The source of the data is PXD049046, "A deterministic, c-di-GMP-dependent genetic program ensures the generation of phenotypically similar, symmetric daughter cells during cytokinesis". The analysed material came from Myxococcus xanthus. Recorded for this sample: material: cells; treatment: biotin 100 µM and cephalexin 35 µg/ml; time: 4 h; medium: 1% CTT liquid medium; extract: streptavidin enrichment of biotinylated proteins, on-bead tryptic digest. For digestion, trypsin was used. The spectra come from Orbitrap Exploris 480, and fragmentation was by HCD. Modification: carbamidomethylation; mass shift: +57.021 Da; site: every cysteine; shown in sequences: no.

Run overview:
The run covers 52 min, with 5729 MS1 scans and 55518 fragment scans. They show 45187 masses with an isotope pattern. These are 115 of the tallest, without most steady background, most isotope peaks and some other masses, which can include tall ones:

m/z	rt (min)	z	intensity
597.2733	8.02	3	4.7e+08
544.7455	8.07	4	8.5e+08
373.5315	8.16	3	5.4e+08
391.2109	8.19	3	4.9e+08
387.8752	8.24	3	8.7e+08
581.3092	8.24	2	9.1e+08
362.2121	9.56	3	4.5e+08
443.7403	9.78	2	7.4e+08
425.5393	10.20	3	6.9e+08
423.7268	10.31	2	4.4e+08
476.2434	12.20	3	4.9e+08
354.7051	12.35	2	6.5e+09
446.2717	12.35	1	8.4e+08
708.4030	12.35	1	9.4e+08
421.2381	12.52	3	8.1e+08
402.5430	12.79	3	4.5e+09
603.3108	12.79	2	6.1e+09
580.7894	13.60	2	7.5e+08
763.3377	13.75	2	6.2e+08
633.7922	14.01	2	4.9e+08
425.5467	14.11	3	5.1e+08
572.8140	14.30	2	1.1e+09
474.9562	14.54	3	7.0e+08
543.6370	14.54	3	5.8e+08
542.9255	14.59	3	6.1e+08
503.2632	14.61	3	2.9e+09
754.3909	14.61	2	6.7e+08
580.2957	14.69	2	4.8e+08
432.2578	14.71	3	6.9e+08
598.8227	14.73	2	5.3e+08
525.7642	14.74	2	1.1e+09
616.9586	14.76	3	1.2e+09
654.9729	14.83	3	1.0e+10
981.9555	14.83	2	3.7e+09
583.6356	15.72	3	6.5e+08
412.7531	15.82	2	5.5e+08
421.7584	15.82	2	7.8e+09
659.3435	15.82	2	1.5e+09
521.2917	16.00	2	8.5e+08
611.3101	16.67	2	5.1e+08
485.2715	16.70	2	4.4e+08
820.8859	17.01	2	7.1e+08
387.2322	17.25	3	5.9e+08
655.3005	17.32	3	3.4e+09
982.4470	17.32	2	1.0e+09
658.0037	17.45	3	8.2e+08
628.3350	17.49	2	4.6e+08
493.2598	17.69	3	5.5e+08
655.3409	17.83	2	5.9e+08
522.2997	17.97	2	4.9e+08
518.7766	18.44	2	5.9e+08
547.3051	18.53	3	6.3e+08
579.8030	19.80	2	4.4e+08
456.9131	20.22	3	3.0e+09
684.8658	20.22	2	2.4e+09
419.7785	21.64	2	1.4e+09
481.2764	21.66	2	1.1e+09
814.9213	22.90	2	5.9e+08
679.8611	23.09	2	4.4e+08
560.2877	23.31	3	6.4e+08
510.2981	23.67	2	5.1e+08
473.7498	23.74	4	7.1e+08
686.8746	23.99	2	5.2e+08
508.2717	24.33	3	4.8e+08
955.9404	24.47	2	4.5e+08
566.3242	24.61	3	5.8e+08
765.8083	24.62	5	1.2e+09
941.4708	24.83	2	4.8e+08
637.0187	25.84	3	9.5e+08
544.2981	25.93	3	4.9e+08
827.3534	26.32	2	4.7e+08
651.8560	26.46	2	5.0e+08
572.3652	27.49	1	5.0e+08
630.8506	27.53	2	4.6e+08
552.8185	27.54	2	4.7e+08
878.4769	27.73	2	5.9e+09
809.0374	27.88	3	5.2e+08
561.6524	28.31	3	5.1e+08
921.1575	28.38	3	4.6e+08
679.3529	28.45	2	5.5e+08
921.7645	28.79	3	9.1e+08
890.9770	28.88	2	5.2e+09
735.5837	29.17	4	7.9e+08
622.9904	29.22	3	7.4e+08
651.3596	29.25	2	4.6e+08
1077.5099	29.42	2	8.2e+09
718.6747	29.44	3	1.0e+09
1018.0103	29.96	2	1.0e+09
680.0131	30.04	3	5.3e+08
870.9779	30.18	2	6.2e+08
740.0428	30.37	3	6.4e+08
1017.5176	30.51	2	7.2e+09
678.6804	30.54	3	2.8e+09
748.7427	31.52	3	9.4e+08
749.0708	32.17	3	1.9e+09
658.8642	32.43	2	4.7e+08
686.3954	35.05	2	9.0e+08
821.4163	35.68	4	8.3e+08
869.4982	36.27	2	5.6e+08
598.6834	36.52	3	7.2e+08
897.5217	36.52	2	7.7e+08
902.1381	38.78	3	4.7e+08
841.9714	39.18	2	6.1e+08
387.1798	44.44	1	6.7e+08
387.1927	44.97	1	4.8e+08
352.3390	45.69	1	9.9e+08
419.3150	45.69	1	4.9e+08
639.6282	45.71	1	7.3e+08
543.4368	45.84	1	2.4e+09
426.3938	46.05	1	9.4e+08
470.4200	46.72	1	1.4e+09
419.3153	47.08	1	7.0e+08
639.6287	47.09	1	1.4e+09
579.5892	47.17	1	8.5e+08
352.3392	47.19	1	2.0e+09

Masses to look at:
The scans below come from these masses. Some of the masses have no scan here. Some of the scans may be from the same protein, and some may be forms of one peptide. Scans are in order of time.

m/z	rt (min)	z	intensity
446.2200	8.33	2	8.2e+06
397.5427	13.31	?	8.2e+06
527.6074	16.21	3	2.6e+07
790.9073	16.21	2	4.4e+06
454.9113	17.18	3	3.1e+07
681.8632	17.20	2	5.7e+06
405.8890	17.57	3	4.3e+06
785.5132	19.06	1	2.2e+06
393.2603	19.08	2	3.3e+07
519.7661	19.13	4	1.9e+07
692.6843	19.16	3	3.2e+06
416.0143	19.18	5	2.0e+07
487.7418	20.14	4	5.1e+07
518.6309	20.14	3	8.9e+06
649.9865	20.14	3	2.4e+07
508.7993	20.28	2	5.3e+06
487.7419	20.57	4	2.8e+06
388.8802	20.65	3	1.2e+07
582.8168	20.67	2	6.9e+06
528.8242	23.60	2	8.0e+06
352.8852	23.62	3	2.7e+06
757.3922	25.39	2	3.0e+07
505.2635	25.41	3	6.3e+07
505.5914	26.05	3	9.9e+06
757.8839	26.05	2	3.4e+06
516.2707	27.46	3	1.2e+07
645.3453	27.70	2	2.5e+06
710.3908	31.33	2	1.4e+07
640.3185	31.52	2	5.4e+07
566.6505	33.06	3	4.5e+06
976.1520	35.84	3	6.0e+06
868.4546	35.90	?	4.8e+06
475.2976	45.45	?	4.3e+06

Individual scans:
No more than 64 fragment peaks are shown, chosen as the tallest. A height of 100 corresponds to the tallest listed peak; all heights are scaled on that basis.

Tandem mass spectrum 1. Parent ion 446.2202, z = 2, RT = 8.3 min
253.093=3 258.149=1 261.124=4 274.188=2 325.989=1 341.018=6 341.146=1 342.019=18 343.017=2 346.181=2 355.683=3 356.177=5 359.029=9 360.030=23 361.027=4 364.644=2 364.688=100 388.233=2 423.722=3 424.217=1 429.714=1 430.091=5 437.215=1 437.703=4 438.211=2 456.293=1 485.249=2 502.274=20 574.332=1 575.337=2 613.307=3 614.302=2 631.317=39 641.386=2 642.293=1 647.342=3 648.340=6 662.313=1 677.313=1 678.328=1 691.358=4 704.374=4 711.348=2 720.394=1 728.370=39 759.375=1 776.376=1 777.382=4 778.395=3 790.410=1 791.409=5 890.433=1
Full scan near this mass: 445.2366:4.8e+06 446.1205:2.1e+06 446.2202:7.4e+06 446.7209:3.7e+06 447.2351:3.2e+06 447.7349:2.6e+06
Peptide: YPENNVR, 0.99
Fragment assignments:
mz,ion
261.124,b2
274.188,y2
341.146,int. PEN
355.683,y6-18^2
356.177,y6-17^2
364.688,y6^2
388.233,y3
437.215,p-18^2
437.703,p-17^2
485.249,y4-17
502.274,y4
613.307,y5-18
631.317,y5
711.348,y6-17
728.370,y6

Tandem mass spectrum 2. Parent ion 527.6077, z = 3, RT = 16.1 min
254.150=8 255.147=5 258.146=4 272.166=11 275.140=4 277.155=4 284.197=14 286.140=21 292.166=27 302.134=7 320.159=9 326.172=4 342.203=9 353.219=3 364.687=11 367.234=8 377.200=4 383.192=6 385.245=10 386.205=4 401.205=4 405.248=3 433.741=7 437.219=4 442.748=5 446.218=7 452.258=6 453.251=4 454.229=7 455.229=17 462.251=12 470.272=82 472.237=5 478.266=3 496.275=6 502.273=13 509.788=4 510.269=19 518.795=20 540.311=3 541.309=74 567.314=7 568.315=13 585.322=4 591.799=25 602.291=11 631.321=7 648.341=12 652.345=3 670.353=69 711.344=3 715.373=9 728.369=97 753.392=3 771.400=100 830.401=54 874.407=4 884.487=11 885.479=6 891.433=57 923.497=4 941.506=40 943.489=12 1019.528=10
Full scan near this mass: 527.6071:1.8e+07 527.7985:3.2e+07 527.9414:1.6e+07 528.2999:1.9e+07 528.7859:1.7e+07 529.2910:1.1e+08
Compared with scan 1, this peptide measures about 689.38 Da heavier. Recurring here: scan 1's y4, y5, y6 and y6^2.
Peptide: GDIIYKYPENNVR, 0.99
Fragment assignments:
mz,ion
258.146,a3
286.140,b3
342.203,int. DII
364.687,y6^2
405.248,int. IYK
437.219,y7-18^2
446.218,y7^2
455.229,int. YKY
502.273,y4
510.269,y8^2
568.315,int. IYKY
591.799,y9^2
631.321,y5
648.341,y10^2
711.344,y6-17
728.369,y6
753.392,y12-18^2
874.407,y7-17
891.433,y7
1019.528,y8
Apparently also in the isolation window: LGLTEAPTPR, 2+, precursor 527.80. Ions: b3 284.197, b4 385.245, y4 470.272, y5 541.309, b6 585.322, y6 670.353, y7 771.400, y8 884.487, y9 941.506

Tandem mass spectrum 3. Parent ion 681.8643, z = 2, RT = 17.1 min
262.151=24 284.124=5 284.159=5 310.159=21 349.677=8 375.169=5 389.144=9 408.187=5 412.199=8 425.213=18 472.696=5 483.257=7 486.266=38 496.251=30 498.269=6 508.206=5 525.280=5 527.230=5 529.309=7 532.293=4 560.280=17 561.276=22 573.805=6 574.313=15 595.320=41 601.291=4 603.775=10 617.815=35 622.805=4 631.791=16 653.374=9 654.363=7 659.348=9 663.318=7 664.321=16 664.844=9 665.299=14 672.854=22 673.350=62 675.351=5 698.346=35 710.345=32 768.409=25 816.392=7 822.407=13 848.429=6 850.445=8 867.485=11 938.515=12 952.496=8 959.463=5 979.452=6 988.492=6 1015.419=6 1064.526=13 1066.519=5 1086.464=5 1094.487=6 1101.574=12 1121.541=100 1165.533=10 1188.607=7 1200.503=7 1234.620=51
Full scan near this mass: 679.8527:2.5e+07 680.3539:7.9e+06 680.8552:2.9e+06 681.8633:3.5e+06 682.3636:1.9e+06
Peptide: KLGK(+226.08)DVAYSR, 0.90
Fragment assignments:
mz,ion
262.151,y2
408.187,y3-17
412.199,int. GK(+226.08)
425.213,y3
496.251,y4
527.230,int. GK(+226.08)D
561.276,y8^2
595.320,y5
617.815,y9^2
653.374,b4
672.854,p-18^2
673.350,p-17^2
710.345,y6
768.409,b5
850.445,b6-17
867.485,b6
938.515,b7
1064.526,y7
1101.574,b8
1121.541,y8
1188.607,b9
1234.620,y9

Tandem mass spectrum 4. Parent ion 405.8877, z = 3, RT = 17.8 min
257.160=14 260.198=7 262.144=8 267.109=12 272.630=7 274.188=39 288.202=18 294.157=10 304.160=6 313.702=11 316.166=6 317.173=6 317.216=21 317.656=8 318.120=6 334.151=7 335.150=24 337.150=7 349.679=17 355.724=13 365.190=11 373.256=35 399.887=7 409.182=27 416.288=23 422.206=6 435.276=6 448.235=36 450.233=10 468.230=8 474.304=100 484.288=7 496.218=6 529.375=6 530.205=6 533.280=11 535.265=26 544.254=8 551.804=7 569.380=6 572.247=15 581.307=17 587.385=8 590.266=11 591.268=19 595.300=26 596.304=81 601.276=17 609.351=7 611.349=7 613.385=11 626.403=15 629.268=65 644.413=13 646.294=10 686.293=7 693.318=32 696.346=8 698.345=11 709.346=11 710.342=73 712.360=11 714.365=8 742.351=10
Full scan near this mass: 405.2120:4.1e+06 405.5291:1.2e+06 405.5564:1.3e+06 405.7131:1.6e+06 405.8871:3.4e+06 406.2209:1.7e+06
Peptide: HVDGYGLTVVR, 0.99
Fragment assignments:
mz,ion
257.160,y2-17
274.188,y2
313.702,y6-18^2
334.151,b3-18
373.256,y3
399.887,p-18^3
409.182,b4
422.206,b8^2
474.304,y4
544.254,a5
569.380,y5-18
572.247,b5
587.385,y5
601.276,a6
626.403,y6-18
629.268,b6
644.413,y6
742.351,b7

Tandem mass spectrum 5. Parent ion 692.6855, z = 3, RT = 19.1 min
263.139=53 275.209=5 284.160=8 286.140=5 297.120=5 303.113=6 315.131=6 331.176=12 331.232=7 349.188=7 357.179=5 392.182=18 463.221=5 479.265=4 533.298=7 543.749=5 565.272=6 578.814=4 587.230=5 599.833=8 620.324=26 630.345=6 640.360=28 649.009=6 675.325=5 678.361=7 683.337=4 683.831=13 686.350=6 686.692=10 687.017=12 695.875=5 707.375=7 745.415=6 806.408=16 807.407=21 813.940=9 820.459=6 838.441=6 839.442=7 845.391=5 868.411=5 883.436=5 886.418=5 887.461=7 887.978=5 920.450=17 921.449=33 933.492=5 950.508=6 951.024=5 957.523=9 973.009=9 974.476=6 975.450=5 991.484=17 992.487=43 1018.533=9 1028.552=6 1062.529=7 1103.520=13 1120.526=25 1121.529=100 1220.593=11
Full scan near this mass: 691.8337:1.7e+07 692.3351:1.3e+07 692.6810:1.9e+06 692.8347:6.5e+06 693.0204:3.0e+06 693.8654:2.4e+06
Peptide: MGNFHVSIKEEDEATLKK, 0.90
Fragment assignments:
mz,ion
275.209,y2
303.113,b3
587.230,b5
649.009,y17^3
686.692,p-18^3
687.017,p-17^3
695.875,y12^2
745.415,y13^2
813.940,y14^2
868.411,b8-18
886.418,b8
887.461,y15^2
933.492,y8
973.009,y17^2
1062.529,y9
Apparently also in the isolation window: YVEANWSSDAIK, 2+, precursor 691.83. Ions: b2 263.139, y3 331.232, b3 392.182, b4 463.221, y6 620.324, y7 806.408, y8 920.450, y9 991.484, y10 1120.526

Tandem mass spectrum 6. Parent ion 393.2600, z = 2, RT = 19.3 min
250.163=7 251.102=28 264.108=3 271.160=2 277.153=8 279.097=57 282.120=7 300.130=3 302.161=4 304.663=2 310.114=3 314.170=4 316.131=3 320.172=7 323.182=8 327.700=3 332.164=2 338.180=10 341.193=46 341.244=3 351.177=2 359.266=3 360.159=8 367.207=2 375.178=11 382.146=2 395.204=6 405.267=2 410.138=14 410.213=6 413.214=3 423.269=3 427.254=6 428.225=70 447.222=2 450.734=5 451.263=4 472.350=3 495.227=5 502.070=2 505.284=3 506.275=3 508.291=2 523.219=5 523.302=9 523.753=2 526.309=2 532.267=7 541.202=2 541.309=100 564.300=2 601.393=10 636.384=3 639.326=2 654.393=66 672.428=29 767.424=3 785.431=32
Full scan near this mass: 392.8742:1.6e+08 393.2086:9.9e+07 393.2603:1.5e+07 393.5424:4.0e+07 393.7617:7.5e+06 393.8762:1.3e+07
Peptide: IAELLVK, 0.90
Fragment assignments:
mz,ion
314.170,b3
359.266,y3
427.254,b4
472.350,y4
601.393,y5
672.428,y6
Apparently also in the isolation window: IYDMILSHGK, 3+, precursor 392.87. Ions: b2 277.153, y3 341.193, y4 428.225, b4 523.219, y5 541.309, y6 654.393, y7 785.431

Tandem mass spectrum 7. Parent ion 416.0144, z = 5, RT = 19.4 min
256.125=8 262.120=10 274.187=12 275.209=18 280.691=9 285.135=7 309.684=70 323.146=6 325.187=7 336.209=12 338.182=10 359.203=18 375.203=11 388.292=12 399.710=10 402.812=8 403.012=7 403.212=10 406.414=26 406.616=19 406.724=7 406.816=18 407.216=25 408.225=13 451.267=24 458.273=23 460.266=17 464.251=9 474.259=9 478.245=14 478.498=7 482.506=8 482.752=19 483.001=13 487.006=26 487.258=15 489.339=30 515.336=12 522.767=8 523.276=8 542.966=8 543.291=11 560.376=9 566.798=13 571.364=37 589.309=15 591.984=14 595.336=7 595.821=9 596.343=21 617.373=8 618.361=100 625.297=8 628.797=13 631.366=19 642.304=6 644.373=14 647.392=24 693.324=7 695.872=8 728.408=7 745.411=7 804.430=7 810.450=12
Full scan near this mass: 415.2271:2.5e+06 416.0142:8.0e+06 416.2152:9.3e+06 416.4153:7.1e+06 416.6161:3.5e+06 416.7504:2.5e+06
The same neutral mass as scan 5, at another charge and at about the same time. Recurring here: scan 5's y2, y12^2 and y13^2.
Peptide: MGNFHVSIKEEDEATLKK, 0.99
Fragment assignments:
mz,ion
275.209,y2
280.691,y5^2
336.209,y6-18^2
388.292,y3
464.251,y12^3
489.339,y4
522.767,y9-18^2
542.966,y14^3
560.376,y5
591.984,y15^3
595.821,y10^2
695.872,y12^2
745.411,y13^2

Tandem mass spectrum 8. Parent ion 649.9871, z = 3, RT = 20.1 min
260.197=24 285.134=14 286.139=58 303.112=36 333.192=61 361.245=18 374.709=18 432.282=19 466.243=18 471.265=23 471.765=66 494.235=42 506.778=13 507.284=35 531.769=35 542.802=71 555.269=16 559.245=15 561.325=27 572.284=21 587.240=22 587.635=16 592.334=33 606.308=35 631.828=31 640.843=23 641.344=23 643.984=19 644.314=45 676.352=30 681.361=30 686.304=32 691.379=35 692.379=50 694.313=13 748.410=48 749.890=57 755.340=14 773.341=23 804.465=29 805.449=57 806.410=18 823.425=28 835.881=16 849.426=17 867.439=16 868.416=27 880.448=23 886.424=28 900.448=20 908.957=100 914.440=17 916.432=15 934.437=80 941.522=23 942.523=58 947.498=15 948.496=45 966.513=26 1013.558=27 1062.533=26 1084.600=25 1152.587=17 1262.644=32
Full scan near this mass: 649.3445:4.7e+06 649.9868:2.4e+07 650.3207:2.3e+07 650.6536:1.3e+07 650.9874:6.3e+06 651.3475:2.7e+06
Relative to scan 5, this peptide measures about 128.10 Da lighter. The peaks in common include that scan's b3, b5 and b8. Moved by the same mass, divided by the ion's charge: that scan's y9 to 934.437 (y8 here), y12^2 to 631.828 (y11^2 here), y13^2 to 681.361 (y12^2 here), y14^2 to 749.890 (y13^2 here), y15^2 to 823.425 (y14^2 here).
Peptide: MGNFHVSIKEEDEATLK, 0.99
Fragment assignments:
mz,ion
260.197,y2
285.134,int. FH
303.112,b3
361.245,y3
432.282,y4
531.769,y9^2
559.245,a5
561.325,y5
572.284,b10^2
587.240,b5
606.308,y16^3
631.828,y11^2
643.984,p-18^3
644.314,p-17^3
676.352,y6
681.361,y12^2
686.304,b6
694.313,b12^2
749.890,y13^2
773.341,b7
823.425,y14^2
835.881,b15-18^2
868.416,b8-18
880.448,y15^2
886.424,b8
900.448,y16-17^2
908.957,y16^2
916.432,y8-18
934.437,y8
1062.533,y9
1262.644,y11

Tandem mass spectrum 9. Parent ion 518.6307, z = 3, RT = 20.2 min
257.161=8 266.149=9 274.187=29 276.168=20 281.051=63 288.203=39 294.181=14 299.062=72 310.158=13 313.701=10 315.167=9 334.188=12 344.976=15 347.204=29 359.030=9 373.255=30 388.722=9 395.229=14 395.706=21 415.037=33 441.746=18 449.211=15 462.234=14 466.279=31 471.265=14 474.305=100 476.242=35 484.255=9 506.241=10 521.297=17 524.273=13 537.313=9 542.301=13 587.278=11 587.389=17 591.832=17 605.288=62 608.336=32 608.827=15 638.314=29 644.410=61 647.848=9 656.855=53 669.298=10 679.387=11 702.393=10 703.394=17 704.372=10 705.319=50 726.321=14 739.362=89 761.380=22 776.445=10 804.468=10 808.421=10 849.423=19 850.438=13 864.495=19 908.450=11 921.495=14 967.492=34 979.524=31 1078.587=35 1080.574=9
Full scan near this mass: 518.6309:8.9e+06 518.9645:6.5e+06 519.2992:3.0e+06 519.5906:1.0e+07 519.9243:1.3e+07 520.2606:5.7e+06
Relative to scan 4, the neutral mass is about 338.23 Da heavier. The peaks in common include scan 4's y2, y3, y4, y5 and y6. Moved by the same mass: that scan's b6 to 967.492 (b9 here), b7 to 1080.574 (b10 here).
Peptide: LKPHVDGYGLTVVR, 0.99
Fragment assignments:
mz,ion
257.161,y2-17
274.187,y2
313.701,y6-18^2
334.188,int. PHV
373.255,y3
474.305,y4
484.255,b9^2
587.389,y5
608.336,y11^2
644.410,y6
647.848,y12-18^2
656.855,y12^2
669.298,int. PHVDGY
864.495,y8
967.492,b9
979.524,y9
1078.587,y10
1080.574,b10

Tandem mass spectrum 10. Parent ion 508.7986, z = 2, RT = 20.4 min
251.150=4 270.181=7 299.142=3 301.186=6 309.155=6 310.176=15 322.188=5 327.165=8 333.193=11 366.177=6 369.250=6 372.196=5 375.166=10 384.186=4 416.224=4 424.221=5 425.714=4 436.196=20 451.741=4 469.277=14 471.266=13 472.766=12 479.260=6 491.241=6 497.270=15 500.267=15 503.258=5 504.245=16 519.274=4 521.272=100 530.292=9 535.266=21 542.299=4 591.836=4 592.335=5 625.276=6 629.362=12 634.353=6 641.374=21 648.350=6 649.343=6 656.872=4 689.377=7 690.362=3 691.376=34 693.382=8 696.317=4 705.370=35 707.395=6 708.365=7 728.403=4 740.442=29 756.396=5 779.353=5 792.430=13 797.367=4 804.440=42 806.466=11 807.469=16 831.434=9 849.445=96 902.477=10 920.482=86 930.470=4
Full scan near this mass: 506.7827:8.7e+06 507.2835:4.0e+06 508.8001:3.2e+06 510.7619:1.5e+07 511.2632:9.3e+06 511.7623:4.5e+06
Peptide: LVVGLVGM(+15.99)GR, 0.90
Fragment assignments:
mz,ion
369.250,b4
372.196,y4-64
436.196,y4
471.266,y5-64
535.266,y5
641.374,y7-64
648.350,y6
705.370,y7
740.442,y8-64
804.440,y8

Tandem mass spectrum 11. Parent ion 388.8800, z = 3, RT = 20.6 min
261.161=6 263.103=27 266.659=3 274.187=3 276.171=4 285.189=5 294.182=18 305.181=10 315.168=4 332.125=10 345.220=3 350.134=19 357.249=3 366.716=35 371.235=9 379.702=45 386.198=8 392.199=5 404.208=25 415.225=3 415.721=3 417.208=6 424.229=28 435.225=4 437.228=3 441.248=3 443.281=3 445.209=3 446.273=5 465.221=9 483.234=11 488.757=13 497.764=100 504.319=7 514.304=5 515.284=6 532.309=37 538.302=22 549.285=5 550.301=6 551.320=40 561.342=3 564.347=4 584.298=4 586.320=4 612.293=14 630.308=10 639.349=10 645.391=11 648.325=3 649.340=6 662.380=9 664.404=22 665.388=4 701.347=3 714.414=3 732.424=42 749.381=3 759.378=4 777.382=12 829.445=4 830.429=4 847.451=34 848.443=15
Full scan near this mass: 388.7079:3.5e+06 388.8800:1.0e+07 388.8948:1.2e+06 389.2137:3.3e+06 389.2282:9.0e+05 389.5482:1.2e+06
Peptide: GIFDSIKGEAK, 0.99
Fragment assignments:
mz,ion
261.161,int. IF
263.103,int. FD
266.659,y5^2
315.168,int. KGE
332.125,int. FDS-18
350.134,int. FDS
366.716,y7^2
415.225,y8-18^2
424.229,y8^2
488.757,y9-18^2
497.764,y9^2
515.284,y5-17
532.309,y5
645.391,y6
714.414,y7-18
732.424,y7
829.445,y8-18
830.429,y8-17
847.451,y8

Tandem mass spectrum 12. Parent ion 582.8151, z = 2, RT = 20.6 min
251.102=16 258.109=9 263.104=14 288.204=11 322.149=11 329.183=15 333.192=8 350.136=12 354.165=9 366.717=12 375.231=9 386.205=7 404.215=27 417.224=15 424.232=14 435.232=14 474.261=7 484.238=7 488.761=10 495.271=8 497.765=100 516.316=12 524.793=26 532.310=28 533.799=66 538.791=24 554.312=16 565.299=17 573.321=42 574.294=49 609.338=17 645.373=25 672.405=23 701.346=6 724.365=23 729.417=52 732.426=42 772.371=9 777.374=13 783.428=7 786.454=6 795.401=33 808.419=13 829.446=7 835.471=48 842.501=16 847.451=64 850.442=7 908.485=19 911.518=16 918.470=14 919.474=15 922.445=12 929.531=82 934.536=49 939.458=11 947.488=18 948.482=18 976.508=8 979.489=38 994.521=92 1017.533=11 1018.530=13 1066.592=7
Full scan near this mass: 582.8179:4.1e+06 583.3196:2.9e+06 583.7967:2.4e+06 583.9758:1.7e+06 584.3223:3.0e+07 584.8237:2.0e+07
The same neutral mass as scan 11, at another charge and at about the same time. Recurring here: that scan's y5, y7, y7^2, y8, y8^2 and y9^2.
Peptide: GIFDSIKGEAK, 0.99
Fragment assignments:
mz,ion
258.109,int. GEA
329.183,y3-18
350.136,int. FDS
366.717,y7^2
386.205,y4-18
404.215,y4
424.232,y8^2
488.761,y9-18^2
497.765,y9^2
532.310,y5
554.312,y10^2
732.426,y7
829.446,y8-18
847.451,y8
947.488,b9
976.508,y9-18
994.521,y9
1018.530,b10

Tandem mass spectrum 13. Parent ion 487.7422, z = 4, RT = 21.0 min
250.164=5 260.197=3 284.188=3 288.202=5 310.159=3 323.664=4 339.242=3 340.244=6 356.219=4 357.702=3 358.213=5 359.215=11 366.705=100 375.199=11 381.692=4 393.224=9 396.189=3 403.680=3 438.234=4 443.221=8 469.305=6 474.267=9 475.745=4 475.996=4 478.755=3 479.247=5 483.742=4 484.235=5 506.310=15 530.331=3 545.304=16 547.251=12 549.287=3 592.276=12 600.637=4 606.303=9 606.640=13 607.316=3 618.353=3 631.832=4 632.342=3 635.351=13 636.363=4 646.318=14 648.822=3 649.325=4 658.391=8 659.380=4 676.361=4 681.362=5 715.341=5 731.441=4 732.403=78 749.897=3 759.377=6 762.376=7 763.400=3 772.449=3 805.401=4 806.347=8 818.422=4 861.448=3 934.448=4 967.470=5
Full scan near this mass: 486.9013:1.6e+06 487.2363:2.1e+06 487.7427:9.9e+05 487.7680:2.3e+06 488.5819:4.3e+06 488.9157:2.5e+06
Same neutral mass as scan 8, in a different charge state. Recurring here: that scan's y2, y6, y8, y11^2, y12^2, y13^2 and y16^3.
Peptide: MGNFHVSIKEEDEATLK, 0.90
Fragment assignments:
mz,ion
260.197,y2
549.287,y14^3
606.303,y16^3
606.640,y16^3 iso1
631.832,y11^2
676.361,y6
681.362,y12^2
749.897,y13^2
805.401,y7
934.448,y8

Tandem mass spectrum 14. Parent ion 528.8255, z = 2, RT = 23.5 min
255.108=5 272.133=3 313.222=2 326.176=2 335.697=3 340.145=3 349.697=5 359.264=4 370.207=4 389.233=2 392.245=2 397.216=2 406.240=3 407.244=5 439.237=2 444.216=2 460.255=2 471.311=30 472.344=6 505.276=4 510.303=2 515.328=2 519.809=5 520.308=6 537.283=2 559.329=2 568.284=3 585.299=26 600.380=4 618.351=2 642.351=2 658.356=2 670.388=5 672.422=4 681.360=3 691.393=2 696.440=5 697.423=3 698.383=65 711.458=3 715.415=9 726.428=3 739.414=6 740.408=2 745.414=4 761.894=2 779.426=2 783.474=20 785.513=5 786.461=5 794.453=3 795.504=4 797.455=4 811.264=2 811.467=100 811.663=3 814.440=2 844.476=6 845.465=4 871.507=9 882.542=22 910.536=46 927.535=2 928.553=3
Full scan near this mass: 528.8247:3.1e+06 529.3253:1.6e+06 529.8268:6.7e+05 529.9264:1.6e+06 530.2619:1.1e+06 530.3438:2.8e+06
Against scan 6, the neutral mass is about 271.13 Da heavier. Recurring here: scan 6's y3, y4 and y6. Moved by the same mass: that scan's b3 to 585.299 (b5 here), b4 to 698.383 (b6 here).
Peptide: DRIAELLVK, 0.99
Fragment assignments:
mz,ion
255.108,b2-17
272.133,b2
349.697,b6^2
359.264,y3
406.240,b7^2
439.237,b4-17
471.311,y8^2
472.344,y4
520.308,p-17^2
585.299,b5
670.388,a6
672.422,y6
681.360,b6-17
698.383,b6
783.474,a7
785.513,y7
794.453,b7-17
811.467,b7
882.542,a8
910.536,b8

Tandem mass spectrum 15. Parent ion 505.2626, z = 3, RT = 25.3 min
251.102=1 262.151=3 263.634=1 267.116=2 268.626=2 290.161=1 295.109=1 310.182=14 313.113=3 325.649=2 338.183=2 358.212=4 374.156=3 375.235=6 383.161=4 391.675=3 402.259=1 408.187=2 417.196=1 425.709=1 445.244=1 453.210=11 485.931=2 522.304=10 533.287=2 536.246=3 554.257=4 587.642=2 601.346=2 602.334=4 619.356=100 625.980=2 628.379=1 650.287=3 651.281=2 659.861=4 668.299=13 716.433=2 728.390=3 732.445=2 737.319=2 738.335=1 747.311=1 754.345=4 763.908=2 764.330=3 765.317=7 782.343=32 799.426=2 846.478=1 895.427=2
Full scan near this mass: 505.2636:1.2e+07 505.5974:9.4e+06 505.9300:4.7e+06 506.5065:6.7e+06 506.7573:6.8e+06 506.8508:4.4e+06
Peptide: HSLDTNNIPFLSR, 0.99
Fragment assignments:
mz,ion
262.151,y2
268.626,b5-18^2
310.182,y5^2
325.649,b6-18^2
338.183,b3
358.212,y3-17
375.235,y3
383.161,b7-17^2
391.675,b7^2
417.196,int. SLDT
445.244,int. PFLS
453.210,b4
522.304,y4
536.246,b5-18
554.257,b5
601.346,y5-18
602.334,y5-17
619.356,y5
650.287,b6-18
668.299,b6
732.445,y6
754.345,a7
764.330,b7-18
765.317,b7-17
782.343,b7
846.478,y7
895.427,b8

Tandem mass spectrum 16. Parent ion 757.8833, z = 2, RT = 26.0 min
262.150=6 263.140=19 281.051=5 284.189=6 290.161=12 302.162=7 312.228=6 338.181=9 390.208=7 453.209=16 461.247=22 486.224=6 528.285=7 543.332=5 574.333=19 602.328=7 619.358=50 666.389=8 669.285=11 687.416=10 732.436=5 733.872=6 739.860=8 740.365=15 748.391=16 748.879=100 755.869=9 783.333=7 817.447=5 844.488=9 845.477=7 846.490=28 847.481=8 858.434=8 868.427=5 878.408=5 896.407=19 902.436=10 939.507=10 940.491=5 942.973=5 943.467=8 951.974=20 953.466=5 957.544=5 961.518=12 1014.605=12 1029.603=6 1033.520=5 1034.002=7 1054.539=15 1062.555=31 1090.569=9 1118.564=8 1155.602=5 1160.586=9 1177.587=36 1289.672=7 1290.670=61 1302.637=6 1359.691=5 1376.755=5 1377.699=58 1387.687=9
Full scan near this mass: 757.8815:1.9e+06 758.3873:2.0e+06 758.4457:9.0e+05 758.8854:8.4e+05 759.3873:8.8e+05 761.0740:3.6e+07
Compared with scan 15, the neutral mass is about 0.99 Da heavier. Recurring here: scan 15's b3, b4, y2, y5, y6 and y7. Shifted by that mass: that scan's b6 to 669.285, b7 to 783.333, b8 to 896.407.
Peptide: HSLDTN(+0.98)NIPFLSR, 0.98
Fragment assignments:
mz,ion
262.150,y2
338.181,b3
453.209,b4
602.328,y5-17
619.358,y5
669.285,b6
732.436,y6
748.879,p-18^2
783.333,b7
846.490,y7
878.408,b8-18
896.407,b8
961.518,y8
1062.555,y9
1177.587,y10
1290.670,y11
1359.691,y12-18
1377.699,y12

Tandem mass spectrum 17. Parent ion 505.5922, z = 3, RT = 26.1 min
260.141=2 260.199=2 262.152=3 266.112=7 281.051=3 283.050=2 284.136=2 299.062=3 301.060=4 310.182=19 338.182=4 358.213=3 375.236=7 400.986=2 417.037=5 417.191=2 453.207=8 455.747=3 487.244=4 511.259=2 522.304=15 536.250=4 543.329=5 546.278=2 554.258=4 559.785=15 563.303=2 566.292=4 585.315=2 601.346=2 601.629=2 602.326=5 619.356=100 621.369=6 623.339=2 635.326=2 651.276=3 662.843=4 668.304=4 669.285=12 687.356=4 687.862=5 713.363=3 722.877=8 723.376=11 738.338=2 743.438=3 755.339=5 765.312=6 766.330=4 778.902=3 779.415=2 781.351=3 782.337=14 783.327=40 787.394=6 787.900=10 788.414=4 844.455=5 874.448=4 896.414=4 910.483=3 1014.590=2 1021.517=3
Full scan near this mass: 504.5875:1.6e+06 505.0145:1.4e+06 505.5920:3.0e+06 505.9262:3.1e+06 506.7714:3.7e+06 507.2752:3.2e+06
Same neutral mass as scan 16, at another charge and at about the same time. Shared peaks include scan 16's b3, b4, b6, b7, b8, y2 and y5.
Peptide: HSLDTN(+0.98)NIPFLSR, 0.90; HSLDTNN(+0.98)IPFLSR, 0.10
Positional isomers that this scan does not fully resolve.
Fragment assignments for the first candidate:
mz,ion
262.152,y2
310.182,y5^2
338.182,b3
358.213,y3-17
375.236,y3
453.207,b4
522.304,y4
536.250,b5-18
554.258,b5
601.346,y5-18
602.326,y5-17
619.356,y5
651.276,b6-18
669.285,b6
765.312,b7-18
783.327,b7
896.414,b8

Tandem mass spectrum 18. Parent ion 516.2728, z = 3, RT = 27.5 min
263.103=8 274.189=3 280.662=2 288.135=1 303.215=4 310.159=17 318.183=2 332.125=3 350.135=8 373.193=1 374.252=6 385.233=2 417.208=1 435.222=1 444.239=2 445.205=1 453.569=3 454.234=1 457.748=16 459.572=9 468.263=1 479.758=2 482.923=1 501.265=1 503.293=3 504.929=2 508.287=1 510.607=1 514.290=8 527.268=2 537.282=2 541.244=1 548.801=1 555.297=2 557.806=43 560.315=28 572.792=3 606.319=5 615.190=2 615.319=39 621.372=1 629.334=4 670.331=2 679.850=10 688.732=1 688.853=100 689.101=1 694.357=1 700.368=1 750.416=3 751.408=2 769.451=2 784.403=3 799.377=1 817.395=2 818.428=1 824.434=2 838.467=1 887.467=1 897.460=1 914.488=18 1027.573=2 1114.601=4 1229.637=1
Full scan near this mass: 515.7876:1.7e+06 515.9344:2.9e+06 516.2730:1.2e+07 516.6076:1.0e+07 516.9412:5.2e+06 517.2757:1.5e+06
Compared with scan 11, the neutral mass is about 382.18 Da heavier. Moved by the same mass, divided by the ion's charge: that scan's y5 to 914.488 (y6 here), y5^2 to 457.748 (y6^2 here), y6 to 1027.573 (y7 here), y7 to 1114.601 (y8 here), y7^2 to 557.806 (y8^2 here).
Peptide: GIFDSIK(+226.08)GEAKR, 0.90
Fragment assignments:
mz,ion
263.103,int. FD
280.662,y5^2
303.215,y2
318.183,b3
332.125,int. FDS-18
350.135,int. FDS
374.252,y3
457.748,y6^2
459.572,y10^3
468.263,int. IK(+226.08)
503.293,y4
514.290,y7^2
537.282,int. SIK(+226.08)-18
541.244,int. K(+226.08)GE
548.801,y8-18^2
555.297,int. SIK(+226.08)
557.806,y8^2
560.315,y5
606.319,y9-18^2
615.319,y9^2
679.850,y10-18^2
688.853,y10^2
897.460,y6-17
914.488,y6
1027.573,y7
1114.601,y8
1229.637,y9

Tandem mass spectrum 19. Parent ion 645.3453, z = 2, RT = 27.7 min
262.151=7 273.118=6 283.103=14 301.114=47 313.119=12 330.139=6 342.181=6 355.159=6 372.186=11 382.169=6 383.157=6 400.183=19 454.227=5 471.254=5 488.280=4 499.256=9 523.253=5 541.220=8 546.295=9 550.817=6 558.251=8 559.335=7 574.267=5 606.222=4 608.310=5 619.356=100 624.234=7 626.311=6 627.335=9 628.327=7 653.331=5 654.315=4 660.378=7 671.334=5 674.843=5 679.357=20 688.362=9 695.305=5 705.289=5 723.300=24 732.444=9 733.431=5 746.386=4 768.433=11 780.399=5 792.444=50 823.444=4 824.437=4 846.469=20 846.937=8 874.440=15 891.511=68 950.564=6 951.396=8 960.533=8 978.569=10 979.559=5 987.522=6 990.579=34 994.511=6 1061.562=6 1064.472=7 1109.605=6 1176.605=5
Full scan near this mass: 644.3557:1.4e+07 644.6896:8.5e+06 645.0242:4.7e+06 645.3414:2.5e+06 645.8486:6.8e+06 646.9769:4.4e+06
Against scan 15, this peptide measures about 224.09 Da lighter. Shared peaks include that scan's y2, y5, y6 and y7. Moved by the same mass: scan 15's b7 to 558.251 (b5 here), b8 to 671.334 (b6 here).
Peptide: LDTNNIPFLSR, 0.99
Fragment assignments:
mz,ion
262.151,y2
330.139,int. TNN
541.220,b5-17
558.251,b5
619.356,y5
653.331,b6-18
654.315,b6-17
671.334,b6
732.444,y6
846.469,y7
960.533,y8
1061.562,y9
1176.605,y10

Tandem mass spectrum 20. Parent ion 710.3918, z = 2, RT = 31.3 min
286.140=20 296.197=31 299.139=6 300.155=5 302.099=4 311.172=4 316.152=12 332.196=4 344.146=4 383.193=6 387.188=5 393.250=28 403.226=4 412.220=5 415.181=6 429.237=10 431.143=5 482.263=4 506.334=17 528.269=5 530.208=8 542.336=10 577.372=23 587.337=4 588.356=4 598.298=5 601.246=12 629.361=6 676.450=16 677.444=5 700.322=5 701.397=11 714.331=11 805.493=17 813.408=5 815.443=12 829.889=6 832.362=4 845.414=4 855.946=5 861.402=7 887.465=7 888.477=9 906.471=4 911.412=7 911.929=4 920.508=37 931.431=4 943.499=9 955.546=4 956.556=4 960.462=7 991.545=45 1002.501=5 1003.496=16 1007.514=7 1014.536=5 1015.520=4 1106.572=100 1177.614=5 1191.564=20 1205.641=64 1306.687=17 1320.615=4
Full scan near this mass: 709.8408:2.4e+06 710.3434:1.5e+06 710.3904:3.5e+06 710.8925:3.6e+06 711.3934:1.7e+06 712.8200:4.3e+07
Peptide: LTVDADEVALFVK, 0.99
Fragment assignments:
mz,ion
286.140,int. VDA
296.197,b3-18
300.155,int. EVA
302.099,int. DAD
316.152,int. TVD
332.196,int. ALF
344.146,int. DEV
387.188,int. TVDA
393.250,y3
415.181,int. ADEV
429.237,b4
431.143,int. DADE
482.263,b5-18
506.334,y4
577.372,y5
920.508,y8
991.545,y9
1106.572,y10
1205.641,y11
1306.687,y12

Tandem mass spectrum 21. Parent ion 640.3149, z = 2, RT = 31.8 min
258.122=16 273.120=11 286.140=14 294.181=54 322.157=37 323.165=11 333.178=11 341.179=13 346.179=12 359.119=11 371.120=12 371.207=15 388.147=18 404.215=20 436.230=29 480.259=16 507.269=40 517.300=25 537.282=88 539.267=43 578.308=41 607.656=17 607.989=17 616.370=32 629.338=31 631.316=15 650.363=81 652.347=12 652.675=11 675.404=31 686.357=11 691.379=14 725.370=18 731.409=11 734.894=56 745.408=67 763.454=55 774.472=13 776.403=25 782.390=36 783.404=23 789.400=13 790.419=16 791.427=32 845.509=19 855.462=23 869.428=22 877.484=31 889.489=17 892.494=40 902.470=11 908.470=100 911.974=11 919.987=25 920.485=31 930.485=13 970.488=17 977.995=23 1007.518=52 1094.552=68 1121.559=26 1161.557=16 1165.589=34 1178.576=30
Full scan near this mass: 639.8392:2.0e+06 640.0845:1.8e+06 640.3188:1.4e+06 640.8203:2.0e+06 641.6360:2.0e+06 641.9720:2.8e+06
Peptide: TGNDELLGWFK, 0.90
Fragment assignments:
mz,ion
273.120,b3
294.181,y2
359.119,int. NDE
371.120,b4-17
388.147,b4
480.259,y3
537.282,y4
631.316,p-18^2
650.363,y5
763.454,y6
892.494,y7
1007.518,y8
1121.559,y9
1161.557,y10-17
1178.576,y10
Apparently also in the isolation window: IAWYEVLAGEK, 2+, precursor 639.84. Ions: y3 333.178, b3 371.207, y4 404.215, y5 517.300, y6 616.370, y7 745.408, y8 908.470, y9 1094.552, y10 1165.589

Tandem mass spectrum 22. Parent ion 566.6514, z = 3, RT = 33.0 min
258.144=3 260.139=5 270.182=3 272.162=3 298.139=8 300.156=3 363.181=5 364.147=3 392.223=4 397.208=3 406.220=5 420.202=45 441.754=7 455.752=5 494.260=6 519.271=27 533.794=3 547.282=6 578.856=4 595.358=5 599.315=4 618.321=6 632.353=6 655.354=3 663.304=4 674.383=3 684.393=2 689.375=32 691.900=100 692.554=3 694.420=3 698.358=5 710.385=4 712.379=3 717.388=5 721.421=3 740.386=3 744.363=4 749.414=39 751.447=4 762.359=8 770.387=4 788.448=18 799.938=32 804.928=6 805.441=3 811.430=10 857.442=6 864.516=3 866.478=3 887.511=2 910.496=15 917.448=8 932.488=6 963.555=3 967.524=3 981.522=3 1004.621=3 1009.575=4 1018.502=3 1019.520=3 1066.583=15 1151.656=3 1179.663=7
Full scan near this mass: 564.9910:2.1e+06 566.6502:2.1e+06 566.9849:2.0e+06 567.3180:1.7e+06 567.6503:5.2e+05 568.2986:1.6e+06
Peptide: VTDPERLVVGLVGMGR, 0.99
Fragment assignments:
mz,ion
260.139,y5^2
270.182,int. VGL
298.139,b3-18
363.181,y3
397.208,b7-18^2
406.220,b7^2
420.202,y4
455.752,b8^2
519.271,y5
533.794,b10^2
578.856,y11^2
595.358,int. PERLV
632.353,y6
689.375,y7
691.900,y13^2
694.420,int. PERLVV
698.358,b6
749.414,y14^2
788.448,y8
799.938,y15^2
811.430,b7
887.511,y9
910.496,b8
1009.575,b9
1066.583,b10
1179.663,b11

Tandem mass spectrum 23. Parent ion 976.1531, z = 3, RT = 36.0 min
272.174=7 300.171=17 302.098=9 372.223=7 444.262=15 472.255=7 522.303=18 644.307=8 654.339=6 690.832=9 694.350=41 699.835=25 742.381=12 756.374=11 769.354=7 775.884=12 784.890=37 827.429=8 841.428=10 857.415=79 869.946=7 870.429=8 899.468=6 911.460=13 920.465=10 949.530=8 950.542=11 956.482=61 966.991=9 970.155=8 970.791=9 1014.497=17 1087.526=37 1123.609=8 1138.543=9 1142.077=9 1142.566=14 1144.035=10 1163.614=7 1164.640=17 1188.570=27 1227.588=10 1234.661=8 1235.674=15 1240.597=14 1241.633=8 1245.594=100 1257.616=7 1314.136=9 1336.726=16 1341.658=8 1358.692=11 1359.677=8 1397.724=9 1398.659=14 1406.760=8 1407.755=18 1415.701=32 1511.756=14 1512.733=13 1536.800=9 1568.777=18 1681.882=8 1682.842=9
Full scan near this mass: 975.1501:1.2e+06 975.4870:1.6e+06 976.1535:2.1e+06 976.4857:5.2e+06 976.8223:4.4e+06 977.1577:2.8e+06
Peptide: FGGPIGDVRDPETGLGIGTMVYGDFSIR, 0.99
Fragment assignments:
mz,ion
444.262,a5
472.255,b5
522.303,y4
644.307,b7
690.832,b14-18^2
694.350,y6
699.835,b14^2
756.374,b15^2
775.884,b16-18^2
784.890,b16^2
841.428,b17^2
857.415,y7
869.946,b18^2
899.468,b9
911.460,b19-18^2
920.465,b19^2
956.482,y8
970.155,p-18^3
1014.497,b10
1087.526,y9
1142.077,y21^2
1188.570,y10
1227.588,y11-18
1240.597,b12
1245.594,y11
1341.658,b13
1358.692,y12
1398.659,b14
1415.701,y13
1511.756,b15
1568.777,b16
Apparently also in the isolation window: GEDLEATADVAEVVSFAVK, 2+, precursor 975.49. Ions: b3 302.098, y9 949.530, y12 1234.661, y14 1406.760

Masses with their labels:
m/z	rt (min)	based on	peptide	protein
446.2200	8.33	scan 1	YPENNVR	SPFH domain-containing protein (A0A4Y6CEV3)
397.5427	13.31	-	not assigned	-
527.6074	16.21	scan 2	GDIIYKYPENNVR	SPFH domain-containing protein (A0A4Y6CEV3)
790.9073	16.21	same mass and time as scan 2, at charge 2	GDIIYKYPENNVR	SPFH domain-containing protein (A0A4Y6CEV3)
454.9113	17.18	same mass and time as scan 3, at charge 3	KLGK(+226.08)DVAYSR	SPFH domain-containing protein (A0A4Y6CEV3)
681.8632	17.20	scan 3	KLGK(+226.08)DVAYSR	SPFH domain-containing protein (A0A4Y6CEV3)
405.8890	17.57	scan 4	HVDGYGLTVVR	SPFH domain-containing protein (A0A4Y6CEV3)
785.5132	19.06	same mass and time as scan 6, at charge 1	IAELLVK	SPFH domain-containing protein (A0A4Y6CEV3)
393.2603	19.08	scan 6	IAELLVK	SPFH domain-containing protein (A0A4Y6CEV3)
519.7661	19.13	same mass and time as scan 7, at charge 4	MGNFHVSIKEEDEATLKK	SPFH domain-containing protein (A0A4Y6CEV3)
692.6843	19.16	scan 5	MGNFHVSIKEEDEATLKK	SPFH domain-containing protein (A0A4Y6CEV3)
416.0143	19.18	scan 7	MGNFHVSIKEEDEATLKK	SPFH domain-containing protein (A0A4Y6CEV3)
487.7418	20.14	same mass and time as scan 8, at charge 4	MGNFHVSIKEEDEATLK	SPFH domain-containing protein (A0A4Y6CEV3)
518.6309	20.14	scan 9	LKPHVDGYGLTVVR	SPFH domain-containing protein (A0A4Y6CEV3)
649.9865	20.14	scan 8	MGNFHVSIKEEDEATLK	SPFH domain-containing protein (A0A4Y6CEV3)
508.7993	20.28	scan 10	LVVGLVGM(+15.99)GR	SPFH domain-containing protein (A0A4Y6CEV3)
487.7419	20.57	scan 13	MGNFHVSIKEEDEATLK	SPFH domain-containing protein (A0A4Y6CEV3)
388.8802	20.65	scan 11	GIFDSIKGEAK	SPFH domain-containing protein (A0A4Y6CEV3)
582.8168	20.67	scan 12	GIFDSIKGEAK	SPFH domain-containing protein (A0A4Y6CEV3)
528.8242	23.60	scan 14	DRIAELLVK	SPFH domain-containing protein (A0A4Y6CEV3)
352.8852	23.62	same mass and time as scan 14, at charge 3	DRIAELLVK	SPFH domain-containing protein (A0A4Y6CEV3)
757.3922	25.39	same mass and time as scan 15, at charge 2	HSLDTNNIPFLSR	SPFH domain-containing protein (A0A4Y6CEV3)
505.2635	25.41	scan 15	HSLDTNNIPFLSR	SPFH domain-containing protein (A0A4Y6CEV3)
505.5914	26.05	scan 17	HSLDTN(+0.98)NIPFLSR (site uncertain)	SPFH domain-containing protein (A0A4Y6CEV3)
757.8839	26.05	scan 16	HSLDTN(+0.98)NIPFLSR	SPFH domain-containing protein (A0A4Y6CEV3)
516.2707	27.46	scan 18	GIFDSIK(+226.08)GEAKR	SPFH domain-containing protein (A0A4Y6CEV3)
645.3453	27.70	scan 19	LDTNNIPFLSR	SPFH domain-containing protein (A0A4Y6CEV3)
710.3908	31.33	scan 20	LTVDADEVALFVK	SPFH domain-containing protein (A0A4Y6CEV3)
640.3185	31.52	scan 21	TGNDELLGWFK	SPFH domain-containing protein (A0A4Y6CEV3)
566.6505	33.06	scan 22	VTDPERLVVGLVGMGR	SPFH domain-containing protein (A0A4Y6CEV3)
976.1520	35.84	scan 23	FGGPIGDVRDPETGLGIGTMVYGDFSIR	SPFH domain-containing protein (A0A4Y6CEV3)
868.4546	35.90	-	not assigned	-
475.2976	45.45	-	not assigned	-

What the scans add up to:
- Scans 1, 2, 3, 4, 5, 6, 7, 8, 9, 10, 11, 12, 13, 14, 15, 16, 17, 18, 19, 20, 21, 22 and 23: 18 peptides of SPFH domain-containing protein (HNV28_27970, A0A4Y6CEV3). These scans cover residues 2-13, 24-36, 41-53, 66-78, 106-160, 169-177 and 202-242 of its 349 residues.